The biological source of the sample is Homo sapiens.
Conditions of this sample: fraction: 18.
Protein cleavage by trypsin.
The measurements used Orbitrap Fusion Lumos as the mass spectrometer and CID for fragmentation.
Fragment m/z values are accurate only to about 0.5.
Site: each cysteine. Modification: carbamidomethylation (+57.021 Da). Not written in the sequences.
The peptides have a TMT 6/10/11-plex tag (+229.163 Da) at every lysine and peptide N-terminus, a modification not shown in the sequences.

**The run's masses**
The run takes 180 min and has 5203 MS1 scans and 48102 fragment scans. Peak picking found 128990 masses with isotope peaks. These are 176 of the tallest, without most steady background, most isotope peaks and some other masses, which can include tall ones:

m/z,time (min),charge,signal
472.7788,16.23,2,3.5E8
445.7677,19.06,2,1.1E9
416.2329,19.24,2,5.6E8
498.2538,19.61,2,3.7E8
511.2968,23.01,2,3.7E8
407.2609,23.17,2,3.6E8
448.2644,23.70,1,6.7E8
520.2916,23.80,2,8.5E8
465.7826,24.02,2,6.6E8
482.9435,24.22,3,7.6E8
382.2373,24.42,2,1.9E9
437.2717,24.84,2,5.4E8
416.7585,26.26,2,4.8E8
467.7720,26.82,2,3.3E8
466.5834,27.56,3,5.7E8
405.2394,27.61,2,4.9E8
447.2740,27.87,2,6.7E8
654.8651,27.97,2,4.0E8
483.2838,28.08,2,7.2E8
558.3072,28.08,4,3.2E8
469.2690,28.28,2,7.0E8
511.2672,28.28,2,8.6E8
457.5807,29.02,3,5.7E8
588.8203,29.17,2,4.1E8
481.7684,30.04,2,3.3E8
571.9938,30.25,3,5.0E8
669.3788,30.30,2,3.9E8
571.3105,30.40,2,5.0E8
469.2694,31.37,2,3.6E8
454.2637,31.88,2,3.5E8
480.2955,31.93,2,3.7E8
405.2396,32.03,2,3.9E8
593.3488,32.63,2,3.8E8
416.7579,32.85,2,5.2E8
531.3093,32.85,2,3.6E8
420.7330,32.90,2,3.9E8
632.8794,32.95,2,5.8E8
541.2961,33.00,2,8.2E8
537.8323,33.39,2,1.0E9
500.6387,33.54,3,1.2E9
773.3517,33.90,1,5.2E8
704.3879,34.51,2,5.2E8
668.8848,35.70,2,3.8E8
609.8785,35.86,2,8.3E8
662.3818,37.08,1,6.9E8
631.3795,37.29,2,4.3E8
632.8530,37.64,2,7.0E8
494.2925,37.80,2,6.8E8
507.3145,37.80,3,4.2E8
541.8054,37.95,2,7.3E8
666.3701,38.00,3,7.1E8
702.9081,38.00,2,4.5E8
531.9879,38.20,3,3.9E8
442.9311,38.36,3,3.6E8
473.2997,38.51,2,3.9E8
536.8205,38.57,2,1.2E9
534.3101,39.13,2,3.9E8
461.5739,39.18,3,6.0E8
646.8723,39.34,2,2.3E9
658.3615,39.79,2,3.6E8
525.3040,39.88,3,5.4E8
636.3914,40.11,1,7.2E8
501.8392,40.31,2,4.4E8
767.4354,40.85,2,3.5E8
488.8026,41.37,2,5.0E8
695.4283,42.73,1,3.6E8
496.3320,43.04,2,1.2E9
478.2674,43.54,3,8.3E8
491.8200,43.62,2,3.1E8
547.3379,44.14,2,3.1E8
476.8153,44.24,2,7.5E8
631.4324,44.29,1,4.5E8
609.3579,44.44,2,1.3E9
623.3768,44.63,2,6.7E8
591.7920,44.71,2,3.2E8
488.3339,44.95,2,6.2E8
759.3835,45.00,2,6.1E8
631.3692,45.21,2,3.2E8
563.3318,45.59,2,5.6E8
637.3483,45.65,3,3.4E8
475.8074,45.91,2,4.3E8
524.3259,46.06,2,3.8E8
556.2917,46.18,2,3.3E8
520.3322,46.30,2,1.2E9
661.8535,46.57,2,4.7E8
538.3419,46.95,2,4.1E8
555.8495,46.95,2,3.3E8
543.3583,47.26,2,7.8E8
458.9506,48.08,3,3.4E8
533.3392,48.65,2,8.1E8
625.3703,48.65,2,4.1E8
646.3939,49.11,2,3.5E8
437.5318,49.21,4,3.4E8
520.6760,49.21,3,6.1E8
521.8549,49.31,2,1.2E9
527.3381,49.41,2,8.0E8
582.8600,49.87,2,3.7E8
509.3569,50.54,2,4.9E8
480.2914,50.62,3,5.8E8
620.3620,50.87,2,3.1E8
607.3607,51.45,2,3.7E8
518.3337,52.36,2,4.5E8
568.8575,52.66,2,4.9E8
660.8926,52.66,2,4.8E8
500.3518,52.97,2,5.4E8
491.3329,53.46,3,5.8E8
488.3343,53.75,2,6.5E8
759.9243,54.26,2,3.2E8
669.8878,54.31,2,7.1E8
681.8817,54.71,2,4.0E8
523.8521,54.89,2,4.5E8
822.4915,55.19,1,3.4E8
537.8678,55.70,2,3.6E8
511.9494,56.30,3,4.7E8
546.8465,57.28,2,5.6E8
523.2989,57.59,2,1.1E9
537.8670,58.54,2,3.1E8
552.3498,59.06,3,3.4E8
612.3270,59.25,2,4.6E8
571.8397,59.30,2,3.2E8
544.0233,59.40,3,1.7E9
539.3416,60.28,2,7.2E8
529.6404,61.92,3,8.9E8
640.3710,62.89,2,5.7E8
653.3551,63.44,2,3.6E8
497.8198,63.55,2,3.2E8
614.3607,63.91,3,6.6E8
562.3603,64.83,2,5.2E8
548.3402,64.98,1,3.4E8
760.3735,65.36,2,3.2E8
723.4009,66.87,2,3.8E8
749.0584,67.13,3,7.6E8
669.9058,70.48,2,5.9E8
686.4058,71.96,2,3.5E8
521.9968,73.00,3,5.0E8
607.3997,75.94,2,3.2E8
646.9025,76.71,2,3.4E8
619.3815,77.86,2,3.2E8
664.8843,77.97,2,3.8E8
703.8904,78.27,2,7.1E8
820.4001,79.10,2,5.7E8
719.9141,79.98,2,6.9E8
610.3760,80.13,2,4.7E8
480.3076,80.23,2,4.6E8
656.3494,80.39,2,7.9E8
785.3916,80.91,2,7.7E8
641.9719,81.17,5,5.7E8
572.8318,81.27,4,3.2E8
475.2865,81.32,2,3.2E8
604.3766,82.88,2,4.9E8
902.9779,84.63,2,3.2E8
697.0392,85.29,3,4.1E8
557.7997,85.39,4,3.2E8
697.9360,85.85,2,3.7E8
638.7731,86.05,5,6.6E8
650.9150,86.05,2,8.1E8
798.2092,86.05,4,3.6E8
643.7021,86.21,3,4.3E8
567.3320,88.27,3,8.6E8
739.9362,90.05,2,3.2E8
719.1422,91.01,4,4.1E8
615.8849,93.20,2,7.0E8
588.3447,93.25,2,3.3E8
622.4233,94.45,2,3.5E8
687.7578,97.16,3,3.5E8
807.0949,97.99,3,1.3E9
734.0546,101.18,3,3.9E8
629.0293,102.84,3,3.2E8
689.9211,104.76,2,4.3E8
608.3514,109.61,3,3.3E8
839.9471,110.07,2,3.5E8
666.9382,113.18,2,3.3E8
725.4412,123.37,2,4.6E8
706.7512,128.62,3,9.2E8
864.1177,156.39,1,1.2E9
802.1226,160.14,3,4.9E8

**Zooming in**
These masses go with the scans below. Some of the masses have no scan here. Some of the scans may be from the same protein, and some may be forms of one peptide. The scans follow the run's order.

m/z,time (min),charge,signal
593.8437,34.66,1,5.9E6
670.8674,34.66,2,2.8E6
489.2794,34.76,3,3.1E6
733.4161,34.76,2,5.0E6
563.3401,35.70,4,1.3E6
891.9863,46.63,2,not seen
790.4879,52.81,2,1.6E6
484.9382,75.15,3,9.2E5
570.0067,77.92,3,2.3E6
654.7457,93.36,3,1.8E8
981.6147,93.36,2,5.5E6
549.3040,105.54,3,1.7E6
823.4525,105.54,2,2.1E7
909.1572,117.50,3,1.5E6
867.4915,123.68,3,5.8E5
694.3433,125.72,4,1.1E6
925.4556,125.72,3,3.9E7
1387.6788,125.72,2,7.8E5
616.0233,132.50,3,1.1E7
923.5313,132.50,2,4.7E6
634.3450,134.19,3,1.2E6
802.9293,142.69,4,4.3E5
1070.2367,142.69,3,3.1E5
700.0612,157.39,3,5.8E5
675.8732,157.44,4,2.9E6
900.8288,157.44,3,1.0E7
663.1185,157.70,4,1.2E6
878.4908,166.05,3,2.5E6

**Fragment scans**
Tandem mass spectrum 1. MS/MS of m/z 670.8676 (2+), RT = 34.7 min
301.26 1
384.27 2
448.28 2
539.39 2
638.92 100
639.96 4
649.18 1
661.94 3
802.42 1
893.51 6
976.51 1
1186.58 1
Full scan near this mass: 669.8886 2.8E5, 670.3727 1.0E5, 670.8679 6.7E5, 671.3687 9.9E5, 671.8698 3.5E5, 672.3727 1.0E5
Peak identities: 539.39 = y2+ | 893.51 = y6+ | 301.26 = b1+ | 448.28 = b2+ | 802.42 = b6+ | 661.94 = precursor-H2O++
Peptide candidates:
1) AM(ox)PGAEYK - 0.90
Protein: RRP12-like protein (RRP12, Q5JTH9)

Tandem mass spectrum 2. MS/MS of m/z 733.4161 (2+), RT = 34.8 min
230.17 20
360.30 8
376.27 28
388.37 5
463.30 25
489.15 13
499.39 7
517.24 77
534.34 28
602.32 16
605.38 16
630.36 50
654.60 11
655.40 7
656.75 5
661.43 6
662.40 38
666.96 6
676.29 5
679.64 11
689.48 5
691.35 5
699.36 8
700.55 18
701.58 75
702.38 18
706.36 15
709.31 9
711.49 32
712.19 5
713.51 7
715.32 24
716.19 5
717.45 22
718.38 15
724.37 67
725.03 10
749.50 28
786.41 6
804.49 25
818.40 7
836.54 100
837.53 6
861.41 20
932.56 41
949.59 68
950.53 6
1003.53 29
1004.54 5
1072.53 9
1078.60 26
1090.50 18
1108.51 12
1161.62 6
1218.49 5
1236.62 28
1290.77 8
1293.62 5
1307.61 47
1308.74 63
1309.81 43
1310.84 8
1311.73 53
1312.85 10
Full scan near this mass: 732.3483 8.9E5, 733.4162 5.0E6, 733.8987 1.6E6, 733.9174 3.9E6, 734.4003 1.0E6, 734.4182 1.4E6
Peak identities: 376.27 = y1+ | 463.30 = y2+ | 534.34 = y3+ | 605.38 = y4+ | 662.40 = y5+ | 749.50 = y6+ | 836.54 = y7+ | 949.59 = y8+ | 1078.60 = y9+ | 388.37 = b2+ | 517.24 = b3+ | 630.36 = b4+ | 717.45 = b5+ | 804.49 = b6+ | 861.41 = b7+ | 932.56 = b8+ | 1003.53 = b9+ | 1090.50 = b10+ | 818.40 = y7-H2O+ | 1161.62 = y10-H2O+ | 499.39 = b3-H2O+ | 699.36 = b5-H2O+ | 786.41 = b6-H2O+ | 1072.53 = b10-H2O+ | 360.30 = a2+ | 489.15 = a3+ | 602.32 = a4+ | 689.48 = a5+ | 724.37 = precursor-H2O++ | 837.53 = y7+ isotope | 950.53 = y8+ isotope | 1004.54 = b9+ isotope
Peptide candidates:
1) GTEISSGAASK - 0.99
Protein: Ribonucleoprotein PTB-binding 2 (RAVER2, Q9HCJ3)

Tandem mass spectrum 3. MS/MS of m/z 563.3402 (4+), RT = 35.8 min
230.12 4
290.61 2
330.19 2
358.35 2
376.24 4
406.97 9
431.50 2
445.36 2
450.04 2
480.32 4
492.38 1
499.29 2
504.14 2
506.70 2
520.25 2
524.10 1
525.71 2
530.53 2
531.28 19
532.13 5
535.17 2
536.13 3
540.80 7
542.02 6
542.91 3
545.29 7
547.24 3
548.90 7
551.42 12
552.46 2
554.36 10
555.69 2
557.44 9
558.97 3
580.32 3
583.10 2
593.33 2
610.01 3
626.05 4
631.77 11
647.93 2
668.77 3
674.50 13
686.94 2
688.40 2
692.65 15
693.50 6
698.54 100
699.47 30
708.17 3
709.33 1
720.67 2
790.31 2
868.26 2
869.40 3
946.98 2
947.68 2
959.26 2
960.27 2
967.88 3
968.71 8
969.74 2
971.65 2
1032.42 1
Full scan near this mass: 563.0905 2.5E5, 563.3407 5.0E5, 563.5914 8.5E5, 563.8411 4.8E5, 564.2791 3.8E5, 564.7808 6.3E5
Peak identities: 376.24 = y1+ | 610.01 = y4++ | 674.50 = y5++ | 868.26 = y8++ | 631.77 = y10+++ | 558.97 = precursor-H2O++++
Peptide candidates:
1) QSACNLEKKQK - 0.90
Protein: Myosin-9 (MYH9, P35579)

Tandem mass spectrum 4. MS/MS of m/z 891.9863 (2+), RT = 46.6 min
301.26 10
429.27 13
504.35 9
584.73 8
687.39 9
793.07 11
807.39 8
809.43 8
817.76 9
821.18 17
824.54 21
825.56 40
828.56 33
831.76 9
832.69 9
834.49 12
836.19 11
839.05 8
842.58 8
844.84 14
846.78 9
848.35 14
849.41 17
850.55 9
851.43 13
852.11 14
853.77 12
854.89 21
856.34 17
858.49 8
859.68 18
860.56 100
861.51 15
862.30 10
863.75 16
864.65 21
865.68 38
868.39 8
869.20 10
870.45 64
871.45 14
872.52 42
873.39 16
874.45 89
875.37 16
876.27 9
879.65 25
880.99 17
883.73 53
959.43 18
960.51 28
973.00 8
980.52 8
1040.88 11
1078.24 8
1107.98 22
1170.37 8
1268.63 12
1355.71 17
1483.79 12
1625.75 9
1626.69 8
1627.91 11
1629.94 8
Peak identities: 824.54 = y7+ | 301.26 = b1+ | 429.27 = b2+ | 687.39 = b5+ | 959.43 = b8+ | 807.39 = y7-NH3+ | 1483.79 = a13+
Peptide candidates:
1) AQSGNGSQPLLQTPR - 0.90
Protein: Protein sprouty homolog 2 (SPRY2, O43597)

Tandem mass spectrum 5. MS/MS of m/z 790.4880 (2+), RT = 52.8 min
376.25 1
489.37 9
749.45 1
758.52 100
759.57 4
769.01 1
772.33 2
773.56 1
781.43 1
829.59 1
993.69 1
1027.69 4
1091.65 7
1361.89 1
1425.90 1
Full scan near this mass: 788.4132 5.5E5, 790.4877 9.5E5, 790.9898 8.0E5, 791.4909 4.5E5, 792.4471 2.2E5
Peak identities: 376.25 = y1+ | 489.37 = y2+ | 829.59 = b3+ | 1091.65 = b5+
Peptide candidates:
1) KLEM(ox)DLK - 0.40
2) KEDM(ox)LLK - 0.25
3) KEIM(ox)DLK - 0.15
Protein: Myosin-9 (MYH9, P35579), if the peptide is right

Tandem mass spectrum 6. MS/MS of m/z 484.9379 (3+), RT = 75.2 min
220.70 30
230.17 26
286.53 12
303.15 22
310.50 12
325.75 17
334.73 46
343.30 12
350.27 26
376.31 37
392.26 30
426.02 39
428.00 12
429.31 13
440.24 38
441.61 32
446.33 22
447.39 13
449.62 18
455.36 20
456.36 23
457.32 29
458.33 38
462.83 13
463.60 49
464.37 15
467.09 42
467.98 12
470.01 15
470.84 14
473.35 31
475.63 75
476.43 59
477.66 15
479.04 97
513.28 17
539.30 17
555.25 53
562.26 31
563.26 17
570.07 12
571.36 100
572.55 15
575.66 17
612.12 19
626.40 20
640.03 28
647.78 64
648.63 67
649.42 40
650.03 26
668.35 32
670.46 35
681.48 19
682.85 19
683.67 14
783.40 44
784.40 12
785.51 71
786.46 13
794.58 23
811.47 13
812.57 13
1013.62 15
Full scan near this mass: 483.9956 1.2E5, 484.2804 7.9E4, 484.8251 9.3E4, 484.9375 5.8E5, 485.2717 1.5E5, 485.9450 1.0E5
Peak identities: 303.15 = y2+ | 440.24 = y3+ | 555.25 = y4+ | 668.35 = y5+ | 334.73 = y5++ | 783.40 = y6+ | 392.26 = y6++ | 441.61 = y7++ | 458.33 = b2+ | 571.36 = b3+ | 670.46 = b4+ | 785.51 = b5+ | 1013.62 = b7+ | 640.03 = b9++ | 479.04 = precursor-H2O+++ | 572.55 = b3+ isotope | 784.40 = y6+ isotope | 786.46 = b5+ isotope
Peptide candidates:
1) DLLVDLDHQR - 0.99
Protein: Myosin-9 (MYH9, P35579)

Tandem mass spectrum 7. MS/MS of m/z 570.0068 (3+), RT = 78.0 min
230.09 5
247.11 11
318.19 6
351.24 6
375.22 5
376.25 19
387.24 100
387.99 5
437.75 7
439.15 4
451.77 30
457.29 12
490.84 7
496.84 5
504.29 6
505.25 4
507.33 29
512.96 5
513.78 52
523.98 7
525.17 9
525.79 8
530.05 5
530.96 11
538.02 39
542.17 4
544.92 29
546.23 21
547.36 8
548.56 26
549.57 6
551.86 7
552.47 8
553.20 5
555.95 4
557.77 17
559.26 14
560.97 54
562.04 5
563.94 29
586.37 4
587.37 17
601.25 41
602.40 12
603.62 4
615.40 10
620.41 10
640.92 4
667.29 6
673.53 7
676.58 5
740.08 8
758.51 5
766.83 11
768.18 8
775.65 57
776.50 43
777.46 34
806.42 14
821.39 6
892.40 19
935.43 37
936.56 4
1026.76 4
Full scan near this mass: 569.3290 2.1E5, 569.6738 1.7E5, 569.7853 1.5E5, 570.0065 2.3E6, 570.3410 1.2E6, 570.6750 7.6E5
Peak identities: 376.25 = y1+ | 507.33 = y2+ | 620.41 = y3+ | 806.42 = y4+ | 935.43 = y5+ | 525.79 = y6++ | 560.97 = y7++ | 587.37 = b1+ | 387.24 = b3++ | 451.77 = b4++ | 544.92 = b5++ | 601.25 = b6++ | 552.47 = y7-H2O++ | 563.94 = precursor-H2O+++ | 936.56 = y5+ isotope
Peptide candidates:
1) KADEWLMK - 0.99
Protein: Myosin-9 (MYH9, P35579) (or a close relative)

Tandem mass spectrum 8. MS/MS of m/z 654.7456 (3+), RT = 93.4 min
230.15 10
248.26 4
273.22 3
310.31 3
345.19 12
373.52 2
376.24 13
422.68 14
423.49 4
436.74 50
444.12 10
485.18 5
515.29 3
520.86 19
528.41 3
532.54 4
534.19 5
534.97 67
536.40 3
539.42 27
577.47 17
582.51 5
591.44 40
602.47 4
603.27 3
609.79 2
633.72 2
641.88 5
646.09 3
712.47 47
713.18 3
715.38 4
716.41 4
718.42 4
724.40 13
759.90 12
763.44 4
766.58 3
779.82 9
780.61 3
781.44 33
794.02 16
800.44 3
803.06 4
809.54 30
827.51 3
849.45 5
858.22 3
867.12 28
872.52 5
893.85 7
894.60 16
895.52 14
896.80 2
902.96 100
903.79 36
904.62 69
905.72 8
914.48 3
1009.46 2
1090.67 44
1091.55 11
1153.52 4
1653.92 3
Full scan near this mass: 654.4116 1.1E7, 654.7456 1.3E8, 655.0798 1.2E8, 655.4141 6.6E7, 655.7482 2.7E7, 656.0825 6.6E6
Peak identities: 376.24 = y1+ | 539.42 = y2+ | 781.44 = y4+ | 894.60 = y5+ | 1090.67 = y7+ | 724.40 = y8++ | 759.90 = y9++ | 809.54 = y10++ | 345.19 = b1+ | 444.12 = b2+ | 515.29 = b3+ | 872.52 = b4+ | 436.74 = b4++ | 485.18 = b5++ | 534.97 = b6++ | 591.44 = b7++ | 712.47 = b9++ | 794.02 = b10++ | 763.44 = y4-H2O+ | 582.51 = b7-H2O++ | 1091.55 = y7+ isotope
Peptide candidates:
1) DVAKPVIELYK - 0.99
Protein: Adenylate kinase 4, mitochondrial (AK4, P27144)

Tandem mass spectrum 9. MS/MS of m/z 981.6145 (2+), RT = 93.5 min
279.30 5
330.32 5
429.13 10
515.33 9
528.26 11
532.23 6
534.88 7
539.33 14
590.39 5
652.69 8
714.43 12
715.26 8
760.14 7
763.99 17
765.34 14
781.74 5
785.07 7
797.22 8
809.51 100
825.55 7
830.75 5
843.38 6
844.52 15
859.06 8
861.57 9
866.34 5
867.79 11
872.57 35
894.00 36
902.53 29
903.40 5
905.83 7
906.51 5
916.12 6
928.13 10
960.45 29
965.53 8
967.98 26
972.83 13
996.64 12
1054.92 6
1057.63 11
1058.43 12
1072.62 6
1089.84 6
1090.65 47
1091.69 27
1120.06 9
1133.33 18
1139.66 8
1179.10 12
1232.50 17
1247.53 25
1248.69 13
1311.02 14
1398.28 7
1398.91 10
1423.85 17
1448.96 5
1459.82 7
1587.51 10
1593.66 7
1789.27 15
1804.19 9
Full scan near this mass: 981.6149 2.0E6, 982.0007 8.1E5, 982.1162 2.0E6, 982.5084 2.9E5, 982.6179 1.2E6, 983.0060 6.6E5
Same neutral mass as scan 8, in a different charge state and at about the same time. Shared peaks include that scan's b3+, b4+, b6++, y2+, y7+, y9++ and y10++.
Peak identities: 539.33 = y2+ | 1090.65 = y7+ | 760.14 = y9++ | 809.51 = y10++ | 515.33 = b3+ | 872.57 = b4+ | 534.88 = b6++ | 1423.85 = b9+ | 1072.62 = y7-H2O+ | 844.52 = a4+ | 972.83 = precursor-H2O++ | 1091.69 = y7+ isotope
Peptide candidates:
1) DVAKPVIELYK - 0.99
Protein: Adenylate kinase 4, mitochondrial (AK4, P27144)

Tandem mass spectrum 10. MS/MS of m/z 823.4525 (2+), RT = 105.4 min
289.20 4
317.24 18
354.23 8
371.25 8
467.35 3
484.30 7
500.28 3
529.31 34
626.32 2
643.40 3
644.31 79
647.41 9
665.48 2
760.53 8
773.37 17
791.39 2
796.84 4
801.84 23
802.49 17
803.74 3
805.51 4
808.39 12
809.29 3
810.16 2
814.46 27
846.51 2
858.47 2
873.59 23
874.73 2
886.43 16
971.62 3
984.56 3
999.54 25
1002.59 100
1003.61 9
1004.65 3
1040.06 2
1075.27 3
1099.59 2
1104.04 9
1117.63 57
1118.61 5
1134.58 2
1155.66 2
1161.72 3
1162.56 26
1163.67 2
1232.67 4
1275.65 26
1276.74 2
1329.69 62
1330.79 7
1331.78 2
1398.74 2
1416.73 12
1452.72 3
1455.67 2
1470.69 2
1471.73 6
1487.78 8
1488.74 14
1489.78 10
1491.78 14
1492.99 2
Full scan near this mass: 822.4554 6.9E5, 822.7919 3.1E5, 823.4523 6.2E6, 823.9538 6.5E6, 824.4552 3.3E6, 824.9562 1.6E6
Peak identities: 371.25 = y3+ | 484.30 = y4+ | 647.41 = y5+ | 760.53 = y6+ | 873.59 = y7+ | 1002.59 = y8+ | 1117.63 = y9+ | 1232.67 = y10+ | 1329.69 = y11+ | 665.48 = y11++ | 317.24 = b1+ | 529.31 = b3+ | 644.31 = b4+ | 773.37 = b5+ | 886.43 = b6+ | 999.54 = b7+ | 1162.56 = b8+ | 1275.65 = b9+ | 1471.73 = b11+ | 354.23 = y3-NH3+ | 467.35 = y4-NH3+ | 984.56 = y8-H2O+ | 1099.59 = y9-H2O+ | 626.32 = b4-H2O+ | 289.20 = a1+ | 858.47 = a6+ | 971.62 = a7+ | 1134.58 = a8+ | 814.46 = precursor-H2O++ | 874.73 = y7+ isotope | 1003.61 = y8+ isotope | 1118.61 = y9+ isotope | 1163.67 = b8+ isotope | 1276.74 = b9+ isotope | 1330.79 = y11+ isotope
Peptide candidates:
1) SPDDELLYLPVR - 0.99
Protein: Tumor protein 63 (TP63, Q9H3D4)

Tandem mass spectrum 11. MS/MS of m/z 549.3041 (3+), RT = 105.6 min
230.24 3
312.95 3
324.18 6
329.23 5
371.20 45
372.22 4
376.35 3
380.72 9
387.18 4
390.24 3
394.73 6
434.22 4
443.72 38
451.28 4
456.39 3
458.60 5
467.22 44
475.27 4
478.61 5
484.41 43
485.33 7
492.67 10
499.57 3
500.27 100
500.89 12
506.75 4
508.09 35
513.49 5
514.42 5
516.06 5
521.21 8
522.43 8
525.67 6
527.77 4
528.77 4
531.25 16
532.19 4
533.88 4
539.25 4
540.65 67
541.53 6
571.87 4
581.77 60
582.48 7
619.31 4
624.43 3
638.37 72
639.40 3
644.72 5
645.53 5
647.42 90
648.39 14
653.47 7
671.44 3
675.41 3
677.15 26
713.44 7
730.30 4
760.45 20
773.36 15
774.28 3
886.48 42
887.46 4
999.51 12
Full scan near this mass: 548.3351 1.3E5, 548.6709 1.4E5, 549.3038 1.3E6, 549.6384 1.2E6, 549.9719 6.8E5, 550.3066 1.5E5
Same neutral mass as scan 10, at another charge and at about the same time. The peaks in common include scan 10's b5+, b6+, b7+, y3+, y4+, y5+ and y6+.
Peak identities: 371.20 = y3+ | 484.41 = y4+ | 647.42 = y5+ | 760.45 = y6+ | 380.72 = y6++ | 773.36 = b5+ | 886.48 = b6+ | 443.72 = b6++ | 999.51 = b7+ | 500.27 = b7++ | 581.77 = b8++ | 638.37 = b9++ | 372.22 = y3+ isotope | 485.33 = y4+ isotope | 648.39 = y5+ isotope | 774.28 = b5+ isotope | 887.46 = b6+ isotope
Peptide candidates:
1) SPDDELLYLPVR - 0.99
Protein: Tumor protein 63 (TP63, Q9H3D4)

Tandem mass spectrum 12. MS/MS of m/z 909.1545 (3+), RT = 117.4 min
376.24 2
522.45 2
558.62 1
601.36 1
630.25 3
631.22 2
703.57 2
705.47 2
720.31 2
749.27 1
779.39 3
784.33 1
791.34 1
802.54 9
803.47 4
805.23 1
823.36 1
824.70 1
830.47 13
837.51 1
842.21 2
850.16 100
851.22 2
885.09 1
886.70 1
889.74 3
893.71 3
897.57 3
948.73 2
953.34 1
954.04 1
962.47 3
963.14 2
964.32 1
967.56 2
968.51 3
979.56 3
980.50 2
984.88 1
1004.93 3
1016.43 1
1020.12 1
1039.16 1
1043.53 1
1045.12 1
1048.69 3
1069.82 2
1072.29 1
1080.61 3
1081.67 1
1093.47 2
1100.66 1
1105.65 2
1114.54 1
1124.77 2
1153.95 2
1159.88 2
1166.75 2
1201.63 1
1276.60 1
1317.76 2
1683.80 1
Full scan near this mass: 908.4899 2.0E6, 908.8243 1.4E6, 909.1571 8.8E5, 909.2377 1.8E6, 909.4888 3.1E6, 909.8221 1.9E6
Peak identities: 705.47 = y4+ | 802.54 = y5+ | 779.39 = b4+ | 979.56 = b6+ | 1080.61 = b7+ | 962.47 = b16++ | 803.47 = y5+ isotope | 1081.67 = b7+ isotope
Peptide candidates:
1) CYLITVTPVYADGPGSPESIK - 0.90
Protein: Interleukin-6 receptor subunit beta (IL6ST, P40189)

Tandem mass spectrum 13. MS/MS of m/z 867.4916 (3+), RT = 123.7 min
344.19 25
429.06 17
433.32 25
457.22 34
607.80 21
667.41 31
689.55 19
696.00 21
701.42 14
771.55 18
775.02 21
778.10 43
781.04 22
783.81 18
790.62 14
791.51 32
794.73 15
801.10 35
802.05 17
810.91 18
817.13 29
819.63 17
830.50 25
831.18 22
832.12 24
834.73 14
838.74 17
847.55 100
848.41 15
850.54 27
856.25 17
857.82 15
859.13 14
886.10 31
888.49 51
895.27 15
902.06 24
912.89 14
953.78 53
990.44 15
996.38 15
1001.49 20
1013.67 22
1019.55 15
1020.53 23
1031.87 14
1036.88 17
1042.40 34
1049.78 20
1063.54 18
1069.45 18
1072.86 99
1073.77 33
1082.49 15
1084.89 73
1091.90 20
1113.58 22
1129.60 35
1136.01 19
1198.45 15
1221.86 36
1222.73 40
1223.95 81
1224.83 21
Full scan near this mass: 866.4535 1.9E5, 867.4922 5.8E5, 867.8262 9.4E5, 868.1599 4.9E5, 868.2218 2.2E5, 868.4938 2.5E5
Peak identities: 433.32 = y2+ | 790.62 = y3+ | 953.78 = y4+ | 778.10 = y9++ | 886.10 = y11++ | 1072.86 = y14++ | 1129.60 = y15++ | 344.19 = b1+ | 457.22 = b2+ | 667.41 = b4+ | 830.50 = b5+ | 1084.89 = b14++ | 1113.58 = b15++
Peptide candidates:
1) NLPIYSEEIVEMYKGK - 0.99
Protein: Myosin-9 (MYH9, P35579)

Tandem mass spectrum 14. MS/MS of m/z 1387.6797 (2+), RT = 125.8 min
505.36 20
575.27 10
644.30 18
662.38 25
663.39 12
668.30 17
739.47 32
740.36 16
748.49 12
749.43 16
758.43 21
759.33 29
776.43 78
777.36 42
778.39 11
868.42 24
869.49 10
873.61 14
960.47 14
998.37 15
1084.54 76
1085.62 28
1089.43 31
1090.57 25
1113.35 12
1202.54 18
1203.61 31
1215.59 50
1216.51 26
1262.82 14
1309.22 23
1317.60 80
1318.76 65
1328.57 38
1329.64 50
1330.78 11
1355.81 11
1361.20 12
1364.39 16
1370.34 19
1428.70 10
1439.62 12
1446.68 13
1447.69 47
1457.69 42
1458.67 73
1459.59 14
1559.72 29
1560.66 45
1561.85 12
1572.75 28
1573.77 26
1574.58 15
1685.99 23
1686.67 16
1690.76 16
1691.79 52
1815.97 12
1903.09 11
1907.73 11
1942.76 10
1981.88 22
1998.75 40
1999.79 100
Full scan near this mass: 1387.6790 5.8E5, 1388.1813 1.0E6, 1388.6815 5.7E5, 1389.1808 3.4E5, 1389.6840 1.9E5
Peak identities: 505.36 = y2+ | 668.30 = y3+ | 739.47 = y4+ | 868.42 = y5+ | 1084.54 = y7+ | 1215.59 = y8+ | 1328.57 = y9+ | 1457.69 = y10+ | 1572.75 = y11+ | 1998.75 = y15+ | 575.27 = b3+ | 662.38 = b4+ | 776.43 = b5+ | 960.47 = b7+ | 1089.43 = b8+ | 1202.54 = b9+ | 1317.60 = b10+ | 1446.68 = b11+ | 1559.72 = b12+ | 1690.76 = b13+ | 1439.62 = y10-H2O+ | 1981.88 = y15-NH3+ | 644.30 = b4-H2O+ | 758.43 = b5-H2O+ | 759.33 = b5-NH3+ | 1428.70 = b11-H2O+ | 748.49 = a5+ | 663.39 = b4+ isotope | 740.36 = y4+ isotope | 777.36 = b5+ isotope | 869.49 = y5+ isotope | 1085.62 = y7+ isotope | 1090.57 = b8+ isotope | 1216.51 = y8+ isotope | 1318.76 = b10+ isotope | 1573.77 = y11+ isotope
Peptide candidates:
1) MTLSNPSELDELMSEEAYEK - 0.99
Protein: Glycine cleavage system H protein, mitochondrial (GCSH, P23434)

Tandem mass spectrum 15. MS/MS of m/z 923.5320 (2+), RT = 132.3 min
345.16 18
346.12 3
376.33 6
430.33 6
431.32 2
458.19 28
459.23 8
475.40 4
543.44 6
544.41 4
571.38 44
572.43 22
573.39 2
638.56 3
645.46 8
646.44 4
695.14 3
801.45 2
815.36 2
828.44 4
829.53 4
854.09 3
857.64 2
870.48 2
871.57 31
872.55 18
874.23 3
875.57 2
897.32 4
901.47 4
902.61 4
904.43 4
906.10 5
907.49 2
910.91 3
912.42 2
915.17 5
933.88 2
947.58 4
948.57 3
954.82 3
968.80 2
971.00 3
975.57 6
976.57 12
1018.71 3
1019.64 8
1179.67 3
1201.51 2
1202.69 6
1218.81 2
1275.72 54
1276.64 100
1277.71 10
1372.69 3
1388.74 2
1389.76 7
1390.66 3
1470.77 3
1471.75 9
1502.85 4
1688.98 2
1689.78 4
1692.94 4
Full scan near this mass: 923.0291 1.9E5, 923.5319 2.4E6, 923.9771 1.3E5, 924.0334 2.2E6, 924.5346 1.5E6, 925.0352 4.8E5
Peak identities: 376.33 = y1+ | 475.40 = y2+ | 645.46 = y4+ | 871.57 = y6+ | 1018.71 = y7+ | 1275.72 = y9+ | 638.56 = y9++ | 1388.74 = y10+ | 345.16 = b1+ | 458.19 = b2+ | 571.38 = b3+ | 828.44 = b5+ | 975.57 = b6+ | 1201.51 = b8+ | 1470.77 = b11+ | 430.33 = a2+ | 543.44 = a3+ | 947.58 = a6+ | 459.23 = b2+ isotope | 572.43 = b3+ isotope | 646.44 = y4+ isotope | 872.55 = y6+ isotope
Peptide candidates:
1) DLLPCFPEGLVK - 0.99
Protein: RRP12-like protein (RRP12, Q5JTH9)

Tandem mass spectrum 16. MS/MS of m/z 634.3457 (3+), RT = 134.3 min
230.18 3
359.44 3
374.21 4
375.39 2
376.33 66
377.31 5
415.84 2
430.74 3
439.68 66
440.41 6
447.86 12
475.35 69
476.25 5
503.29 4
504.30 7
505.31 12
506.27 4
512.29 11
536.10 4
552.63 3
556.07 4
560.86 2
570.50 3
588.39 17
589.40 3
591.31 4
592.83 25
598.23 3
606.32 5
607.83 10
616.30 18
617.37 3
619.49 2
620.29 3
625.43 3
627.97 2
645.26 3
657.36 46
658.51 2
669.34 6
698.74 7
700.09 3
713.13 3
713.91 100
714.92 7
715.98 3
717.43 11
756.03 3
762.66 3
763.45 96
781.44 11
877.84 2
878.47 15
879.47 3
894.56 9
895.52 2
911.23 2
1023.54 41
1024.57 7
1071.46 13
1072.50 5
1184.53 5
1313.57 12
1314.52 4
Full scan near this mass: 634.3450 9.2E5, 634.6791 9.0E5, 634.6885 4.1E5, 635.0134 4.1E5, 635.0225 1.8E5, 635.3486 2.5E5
Peak identities: 376.33 = y1+ | 505.31 = y2+ | 374.21 = y4++ | 878.47 = y5+ | 439.68 = y5++ | 504.30 = y6++ | 560.86 = y7++ | 781.44 = b4+ | 894.56 = b5+ | 447.86 = b5++ | 1023.54 = b6+ | 512.29 = b6++ | 616.30 = a3+ | 763.45 = b10++ or b4-H2O+ | 377.31 = y1+ isotope | 506.27 = y2+ isotope | 879.47 = y5+ isotope | 895.52 = b5+ isotope | 1024.57 = b6+ isotope
Peptide candidates:
1) EREHLEMELEK - 0.98
Protein: Kinectin (KTN1, Q86UP2)

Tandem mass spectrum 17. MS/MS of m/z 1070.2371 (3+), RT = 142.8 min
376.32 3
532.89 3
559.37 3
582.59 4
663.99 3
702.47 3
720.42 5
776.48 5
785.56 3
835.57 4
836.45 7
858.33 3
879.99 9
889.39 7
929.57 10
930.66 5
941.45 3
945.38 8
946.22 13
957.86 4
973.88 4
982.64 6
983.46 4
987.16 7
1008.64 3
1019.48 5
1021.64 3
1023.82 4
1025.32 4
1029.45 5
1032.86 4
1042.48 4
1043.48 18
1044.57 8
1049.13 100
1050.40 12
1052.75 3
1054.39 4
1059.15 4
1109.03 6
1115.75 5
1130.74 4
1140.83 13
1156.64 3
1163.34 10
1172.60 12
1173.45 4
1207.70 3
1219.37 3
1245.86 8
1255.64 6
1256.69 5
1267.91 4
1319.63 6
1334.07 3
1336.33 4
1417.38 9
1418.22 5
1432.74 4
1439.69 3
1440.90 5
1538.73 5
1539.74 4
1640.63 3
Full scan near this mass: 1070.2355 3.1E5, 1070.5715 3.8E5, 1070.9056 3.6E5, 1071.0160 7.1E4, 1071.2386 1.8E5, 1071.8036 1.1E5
Peak identities: 376.32 = y1+ | 702.47 = y4+ | 929.57 = y6+ | 1115.75 = y8+ | 1172.60 = y9+ | 1319.63 = y10+ | 1432.74 = y11+ | 785.56 = y12++ | 1130.74 = y18++ | 559.37 = b3+ | 1163.34 = b8+ | 1439.69 = b10+ | 1538.73 = b11+ | 945.38 = b14++ | 1140.83 = b18++ | 1417.38 = b23++ | 879.99 = b13-H2O++ | 930.66 = y6+ isotope | 1173.45 = y9+ isotope | 1539.74 = b11+ isotope
Peptide candidates:
1) SLEEFNDVYLVTHLM(ox)GADLNNIVK - 0.99
Protein: Mitogen-activated protein kinase 14 (MAPK14, Q16539)

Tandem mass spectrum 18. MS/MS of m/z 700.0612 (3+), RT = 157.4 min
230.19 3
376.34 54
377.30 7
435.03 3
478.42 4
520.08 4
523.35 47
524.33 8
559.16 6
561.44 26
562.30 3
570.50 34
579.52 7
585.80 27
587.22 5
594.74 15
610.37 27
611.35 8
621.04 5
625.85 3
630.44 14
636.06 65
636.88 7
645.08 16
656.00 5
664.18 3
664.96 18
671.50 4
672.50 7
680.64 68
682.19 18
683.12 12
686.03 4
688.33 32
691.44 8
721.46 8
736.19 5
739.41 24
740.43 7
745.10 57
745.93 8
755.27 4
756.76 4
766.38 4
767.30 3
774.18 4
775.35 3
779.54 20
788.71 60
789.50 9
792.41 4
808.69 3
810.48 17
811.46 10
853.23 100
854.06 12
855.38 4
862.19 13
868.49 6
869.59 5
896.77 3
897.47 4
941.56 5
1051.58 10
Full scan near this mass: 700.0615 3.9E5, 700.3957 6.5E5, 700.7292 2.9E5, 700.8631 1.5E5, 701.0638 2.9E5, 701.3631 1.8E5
Peak identities: 376.34 = y1+ | 523.35 = y2+ | 610.37 = y3+ | 739.41 = y4+ | 810.48 = y5+ | 941.56 = y6+ | 672.50 = y10++ | 868.49 = b6+ | 478.42 = b7++ | 579.52 = b9++ | 645.08 = b10++ | 680.64 = b11++ | 745.10 = b12++ | 788.71 = b13++ | 862.19 = b14++ | 721.46 = y4-H2O+ | 792.41 = y5-H2O+ | 570.50 = b9-H2O++ | 636.06 = b10-H2O++ | 779.54 = b13-H2O++ | 853.23 = b14-H2O++ | 377.30 = y1+ isotope | 524.33 = y2+ isotope | 611.35 = y3+ isotope | 740.43 = y4+ isotope | 811.46 = y5+ isotope
Peptide candidates:
1) LPLMALSTTMAESFK - 0.99
Protein: Bargin (BARGIN, Q6ZT62) (or a close relative)

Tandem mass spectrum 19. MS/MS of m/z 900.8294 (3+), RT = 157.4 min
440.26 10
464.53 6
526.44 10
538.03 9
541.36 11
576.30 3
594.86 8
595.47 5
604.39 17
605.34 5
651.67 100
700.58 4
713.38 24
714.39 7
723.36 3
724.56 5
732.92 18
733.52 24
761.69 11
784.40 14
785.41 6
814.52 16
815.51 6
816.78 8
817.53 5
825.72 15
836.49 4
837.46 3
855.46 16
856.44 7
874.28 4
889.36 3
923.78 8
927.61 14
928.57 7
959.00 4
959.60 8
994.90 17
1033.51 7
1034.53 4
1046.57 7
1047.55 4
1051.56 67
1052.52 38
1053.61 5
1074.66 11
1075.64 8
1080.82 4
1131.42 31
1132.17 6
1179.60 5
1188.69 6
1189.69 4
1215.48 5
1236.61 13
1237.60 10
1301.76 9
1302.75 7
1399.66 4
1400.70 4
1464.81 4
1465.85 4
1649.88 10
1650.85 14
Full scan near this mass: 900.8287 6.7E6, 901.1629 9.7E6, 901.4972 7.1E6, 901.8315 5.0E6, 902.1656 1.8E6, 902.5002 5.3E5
Peak identities: 440.26 = y4+ | 541.36 = y5+ | 713.38 = y7+ | 784.40 = y8+ | 855.46 = y9+ | 1051.56 = y11+ | 526.44 = y11++ | 1236.61 = y13+ | 1399.66 = y14+ | 700.58 = y14++ | 604.39 = b3+ | 814.52 = b5+ | 927.61 = b6+ | 1074.66 = b7+ | 538.03 = b7++ | 1188.69 = b8+ | 1301.76 = b9+ | 651.67 = b9++ | 1464.81 = b10+ | 732.92 = b10++ | 761.69 = b11++ | 1649.88 = b12+ | 825.72 = b12++ | 923.78 = b14++ | 959.00 = b15++ | 994.90 = b16++ | 1080.82 = b18++ | 1131.42 = b19++ | 1033.51 = y11-H2O+ | 576.30 = a3+ | 605.34 = b3+ isotope | 714.39 = y7+ isotope | 785.41 = y8+ isotope | 815.51 = b5+ isotope | 856.44 = y9+ isotope | 928.57 = b6+ isotope | 1052.52 = y11+ isotope | 1075.64 = b7+ isotope | 1189.69 = b8+ isotope | 1237.60 = y13+ isotope | 1302.75 = b9+ isotope | 1400.70 = y14+ isotope | 1465.85 = b10+ isotope
Peptide candidates:
1) NFLPILFNLYGQPVAAGDTPAPR - 0.99
Protein: RRP12-like protein (RRP12, Q5JTH9)

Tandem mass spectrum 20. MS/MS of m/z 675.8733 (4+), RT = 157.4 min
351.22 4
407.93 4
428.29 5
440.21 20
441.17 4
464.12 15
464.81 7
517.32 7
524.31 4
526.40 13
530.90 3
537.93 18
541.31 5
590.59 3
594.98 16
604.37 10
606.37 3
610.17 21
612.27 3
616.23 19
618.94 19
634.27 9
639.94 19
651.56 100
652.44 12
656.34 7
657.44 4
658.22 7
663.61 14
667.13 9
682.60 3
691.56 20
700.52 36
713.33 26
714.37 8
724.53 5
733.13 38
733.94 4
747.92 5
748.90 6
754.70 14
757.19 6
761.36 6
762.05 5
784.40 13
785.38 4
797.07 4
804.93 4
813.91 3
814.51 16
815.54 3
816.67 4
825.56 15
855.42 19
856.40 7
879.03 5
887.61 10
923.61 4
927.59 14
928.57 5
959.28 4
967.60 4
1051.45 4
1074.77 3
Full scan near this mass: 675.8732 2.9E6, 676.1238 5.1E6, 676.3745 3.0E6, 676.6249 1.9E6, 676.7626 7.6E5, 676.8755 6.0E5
The same neutral mass as scan 19, at another charge and at about the same time. Shared peaks include that scan's b14++, y4+, y5+, y7+, y8+, y9+, y11++ and y14++.
Peak identities: 440.21 = y4+ | 541.31 = y5+ | 656.34 = y6+ | 713.33 = y7+ | 784.40 = y8+ | 855.42 = y9+ | 526.40 = y11++ | 618.94 = y13++ | 700.52 = y14++ | 813.91 = y16++ | 887.61 = y17++ | 604.37 = b3+ | 814.51 = b5+ | 927.59 = b6+ | 1074.77 = b7+ | 537.93 = b7++ | 594.98 = b8++ | 651.56 = b9++ | 733.13 = b10++ | 825.56 = b12++ | 923.61 = b14++ | 524.31 = y5-NH3+ | 691.56 = y14-H2O++ | 441.17 = y4+ isotope | 657.44 = y6+ isotope | 714.37 = y7+ isotope | 785.38 = y8+ isotope | 815.54 = b5+ isotope | 856.40 = y9+ isotope | 928.57 = b6+ isotope
Peptide candidates:
1) NFLPILFNLYGQPVAAGDTPAPR - 0.99
Protein: RRP12-like protein (RRP12, Q5JTH9)

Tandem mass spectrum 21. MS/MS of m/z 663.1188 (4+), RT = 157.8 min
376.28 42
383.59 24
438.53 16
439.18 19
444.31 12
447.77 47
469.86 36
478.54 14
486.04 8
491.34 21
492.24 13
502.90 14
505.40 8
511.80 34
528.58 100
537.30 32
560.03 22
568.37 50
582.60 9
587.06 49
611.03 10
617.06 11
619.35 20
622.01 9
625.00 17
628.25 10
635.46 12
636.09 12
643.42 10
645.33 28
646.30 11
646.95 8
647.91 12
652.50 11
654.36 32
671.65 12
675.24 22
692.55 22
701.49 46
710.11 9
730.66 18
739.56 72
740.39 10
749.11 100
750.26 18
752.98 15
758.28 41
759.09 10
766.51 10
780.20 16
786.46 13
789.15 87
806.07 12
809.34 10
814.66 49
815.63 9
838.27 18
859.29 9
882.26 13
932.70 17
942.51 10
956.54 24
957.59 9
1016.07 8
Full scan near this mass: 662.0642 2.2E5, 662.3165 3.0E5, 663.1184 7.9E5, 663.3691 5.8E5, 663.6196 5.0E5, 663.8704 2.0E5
Peak identities: 376.28 = y1+ | 491.34 = y2+ | 619.35 = y3+ | 766.51 = y4+ | 447.77 = y5++ | 511.80 = y6++ | 568.37 = y7++ | 739.56 = y10++ | 789.15 = y11++ | 882.26 = y13++ | 932.70 = y14++ | 786.46 = b5+ | 587.06 = b9++ | 701.49 = b11++ | 758.28 = b12++ | 814.66 = b13++ | 942.51 = b15++ | 1016.07 = b16++ | 956.54 = b7-H2O+ | 749.11 = b12-H2O++ | 957.59 = b7-H2O+ isotope
Peptide candidates:
1) TVQDLTSVVQTLLQQM(ox)QDK - 0.99
Protein: Heat shock factor-binding protein 1 (HSBP1, O75506)

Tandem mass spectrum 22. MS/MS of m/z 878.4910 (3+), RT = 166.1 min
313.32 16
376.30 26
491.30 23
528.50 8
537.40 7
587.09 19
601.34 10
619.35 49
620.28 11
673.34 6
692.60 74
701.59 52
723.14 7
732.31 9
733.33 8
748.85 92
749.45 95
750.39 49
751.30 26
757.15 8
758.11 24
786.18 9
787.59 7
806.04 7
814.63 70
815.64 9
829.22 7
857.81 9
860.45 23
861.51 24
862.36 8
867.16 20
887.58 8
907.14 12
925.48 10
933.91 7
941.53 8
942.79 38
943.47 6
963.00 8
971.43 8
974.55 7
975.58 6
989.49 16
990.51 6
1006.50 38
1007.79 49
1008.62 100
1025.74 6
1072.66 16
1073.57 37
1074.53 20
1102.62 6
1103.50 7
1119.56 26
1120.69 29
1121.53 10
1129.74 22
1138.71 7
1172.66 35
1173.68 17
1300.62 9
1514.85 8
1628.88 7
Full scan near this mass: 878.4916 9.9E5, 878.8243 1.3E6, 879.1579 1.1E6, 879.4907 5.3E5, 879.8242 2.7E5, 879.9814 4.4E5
Relative to scan 21, the neutral mass is about 15.99 Da lighter. Shared peaks include that scan's b9++, b11++, b12++, b13++, b15++, y1+, y2+ and y3+. Moved by the same mass, divided by the ion's charge: scan 21's b16++ to 1007.79, y4+ to 750.39.
Peak identities: 376.30 = y1+ | 491.30 = y2+ | 619.35 = y3+ | 750.39 = y4+ | 1006.50 = y6+ | 1119.56 = y7+ | 673.34 = b4+ | 887.58 = b6+ | 974.55 = b7+ | 1073.57 = b8+ | 537.40 = b8++ | 1172.66 = b9+ | 587.09 = b9++ | 1300.62 = b10+ | 701.59 = b11++ | 1514.85 = b12+ | 758.11 = b12++ | 814.63 = b13++ | 942.79 = b15++ | 1007.79 = b16++ | 1129.74 = b18++ | 601.34 = y3-H2O+ | 732.31 = y4-H2O+ | 860.45 = y5-H2O+ | 861.51 = y5-NH3+ | 989.49 = y6-NH3+ | 692.60 = b11-H2O++ | 748.85 = b12-H2O++ | 1120.69 = b18-H2O++ | 620.28 = y3+ isotope | 751.30 = y4+ isotope | 862.36 = y5-NH3+ isotope | 990.51 = y6-NH3+ isotope | 1074.53 = b8+ isotope | 1173.68 = b9+ isotope
Peptide candidates:
1) TVQDLTSVVQTLLQQMQDK - 0.99
Protein: Heat shock factor-binding protein 1 (HSBP1, O75506)

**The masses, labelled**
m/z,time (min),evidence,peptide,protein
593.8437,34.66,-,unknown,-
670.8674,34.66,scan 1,AM(ox)PGAEYK,RRP12
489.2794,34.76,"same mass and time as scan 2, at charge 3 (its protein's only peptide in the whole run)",GTEISSGAASK,RAVER2 (rests on one peptide)
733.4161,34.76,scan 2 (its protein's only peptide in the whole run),GTEISSGAASK,RAVER2 (rests on one peptide)
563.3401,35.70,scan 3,QSACNLEKKQK,MYH9
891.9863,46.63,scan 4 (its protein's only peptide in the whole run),AQSGNGSQPLLQTPR,SPRY2 (rests on one peptide)
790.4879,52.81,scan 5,KLEM(ox)DLK (only a guess),"MYH9, if the peptide is right"
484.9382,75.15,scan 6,DLLVDLDHQR,MYH9
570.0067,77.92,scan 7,KADEWLMK,MYH9 (or a close relative)
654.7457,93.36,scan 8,DVAKPVIELYK,AK4
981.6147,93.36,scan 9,DVAKPVIELYK,AK4
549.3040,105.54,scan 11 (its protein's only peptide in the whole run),SPDDELLYLPVR,TP63 (rests on one peptide)
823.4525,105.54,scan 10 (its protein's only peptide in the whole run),SPDDELLYLPVR,TP63 (rests on one peptide)
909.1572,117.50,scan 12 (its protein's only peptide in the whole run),CYLITVTPVYADGPGSPESIK,IL6ST (rests on one peptide)
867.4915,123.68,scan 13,NLPIYSEEIVEMYKGK,MYH9
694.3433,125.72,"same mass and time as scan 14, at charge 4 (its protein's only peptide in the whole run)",MTLSNPSELDELMSEEAYEK,GCSH (rests on one peptide)
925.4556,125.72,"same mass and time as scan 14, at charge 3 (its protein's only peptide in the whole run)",MTLSNPSELDELMSEEAYEK,GCSH (rests on one peptide)
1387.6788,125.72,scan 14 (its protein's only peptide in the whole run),MTLSNPSELDELMSEEAYEK,GCSH (rests on one peptide)
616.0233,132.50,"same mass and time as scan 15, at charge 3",DLLPCFPEGLVK,RRP12
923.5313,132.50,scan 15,DLLPCFPEGLVK,RRP12
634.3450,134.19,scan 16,EREHLEMELEK,KTN1
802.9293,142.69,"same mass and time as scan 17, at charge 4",SLEEFNDVYLVTHLM(ox)GADLNNIVK,MAPK14
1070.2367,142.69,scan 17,SLEEFNDVYLVTHLM(ox)GADLNNIVK,MAPK14
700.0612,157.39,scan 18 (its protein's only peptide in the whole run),LPLMALSTTMAESFK,BARGIN (or a close relative) (rests on one peptide)
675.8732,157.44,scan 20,NFLPILFNLYGQPVAAGDTPAPR,RRP12
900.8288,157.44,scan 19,NFLPILFNLYGQPVAAGDTPAPR,RRP12
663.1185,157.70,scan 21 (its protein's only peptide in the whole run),TVQDLTSVVQTLLQQM(ox)QDK,HSBP1 (rests on one peptide)
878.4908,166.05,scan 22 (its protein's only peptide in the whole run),TVQDLTSVVQTLLQQMQDK,HSBP1 (rests on one peptide)

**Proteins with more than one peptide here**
- Scans 1, 15, 19 and 20: 3 peptides of RRP12-like protein (RRP12, Q5JTH9). These scans cover residues 313-324, 688-710 and 1227-1234 of its 1297 residues.
- Scans 3, 6, 7 and 13: 4 peptides of Myosin-9 (MYH9, P35579). These scans cover residues 126-141, 580-587 and 1424-1444 of its 1960 residues. 1 of the peptides could also come from a close relative. Scan 5 may belong here too.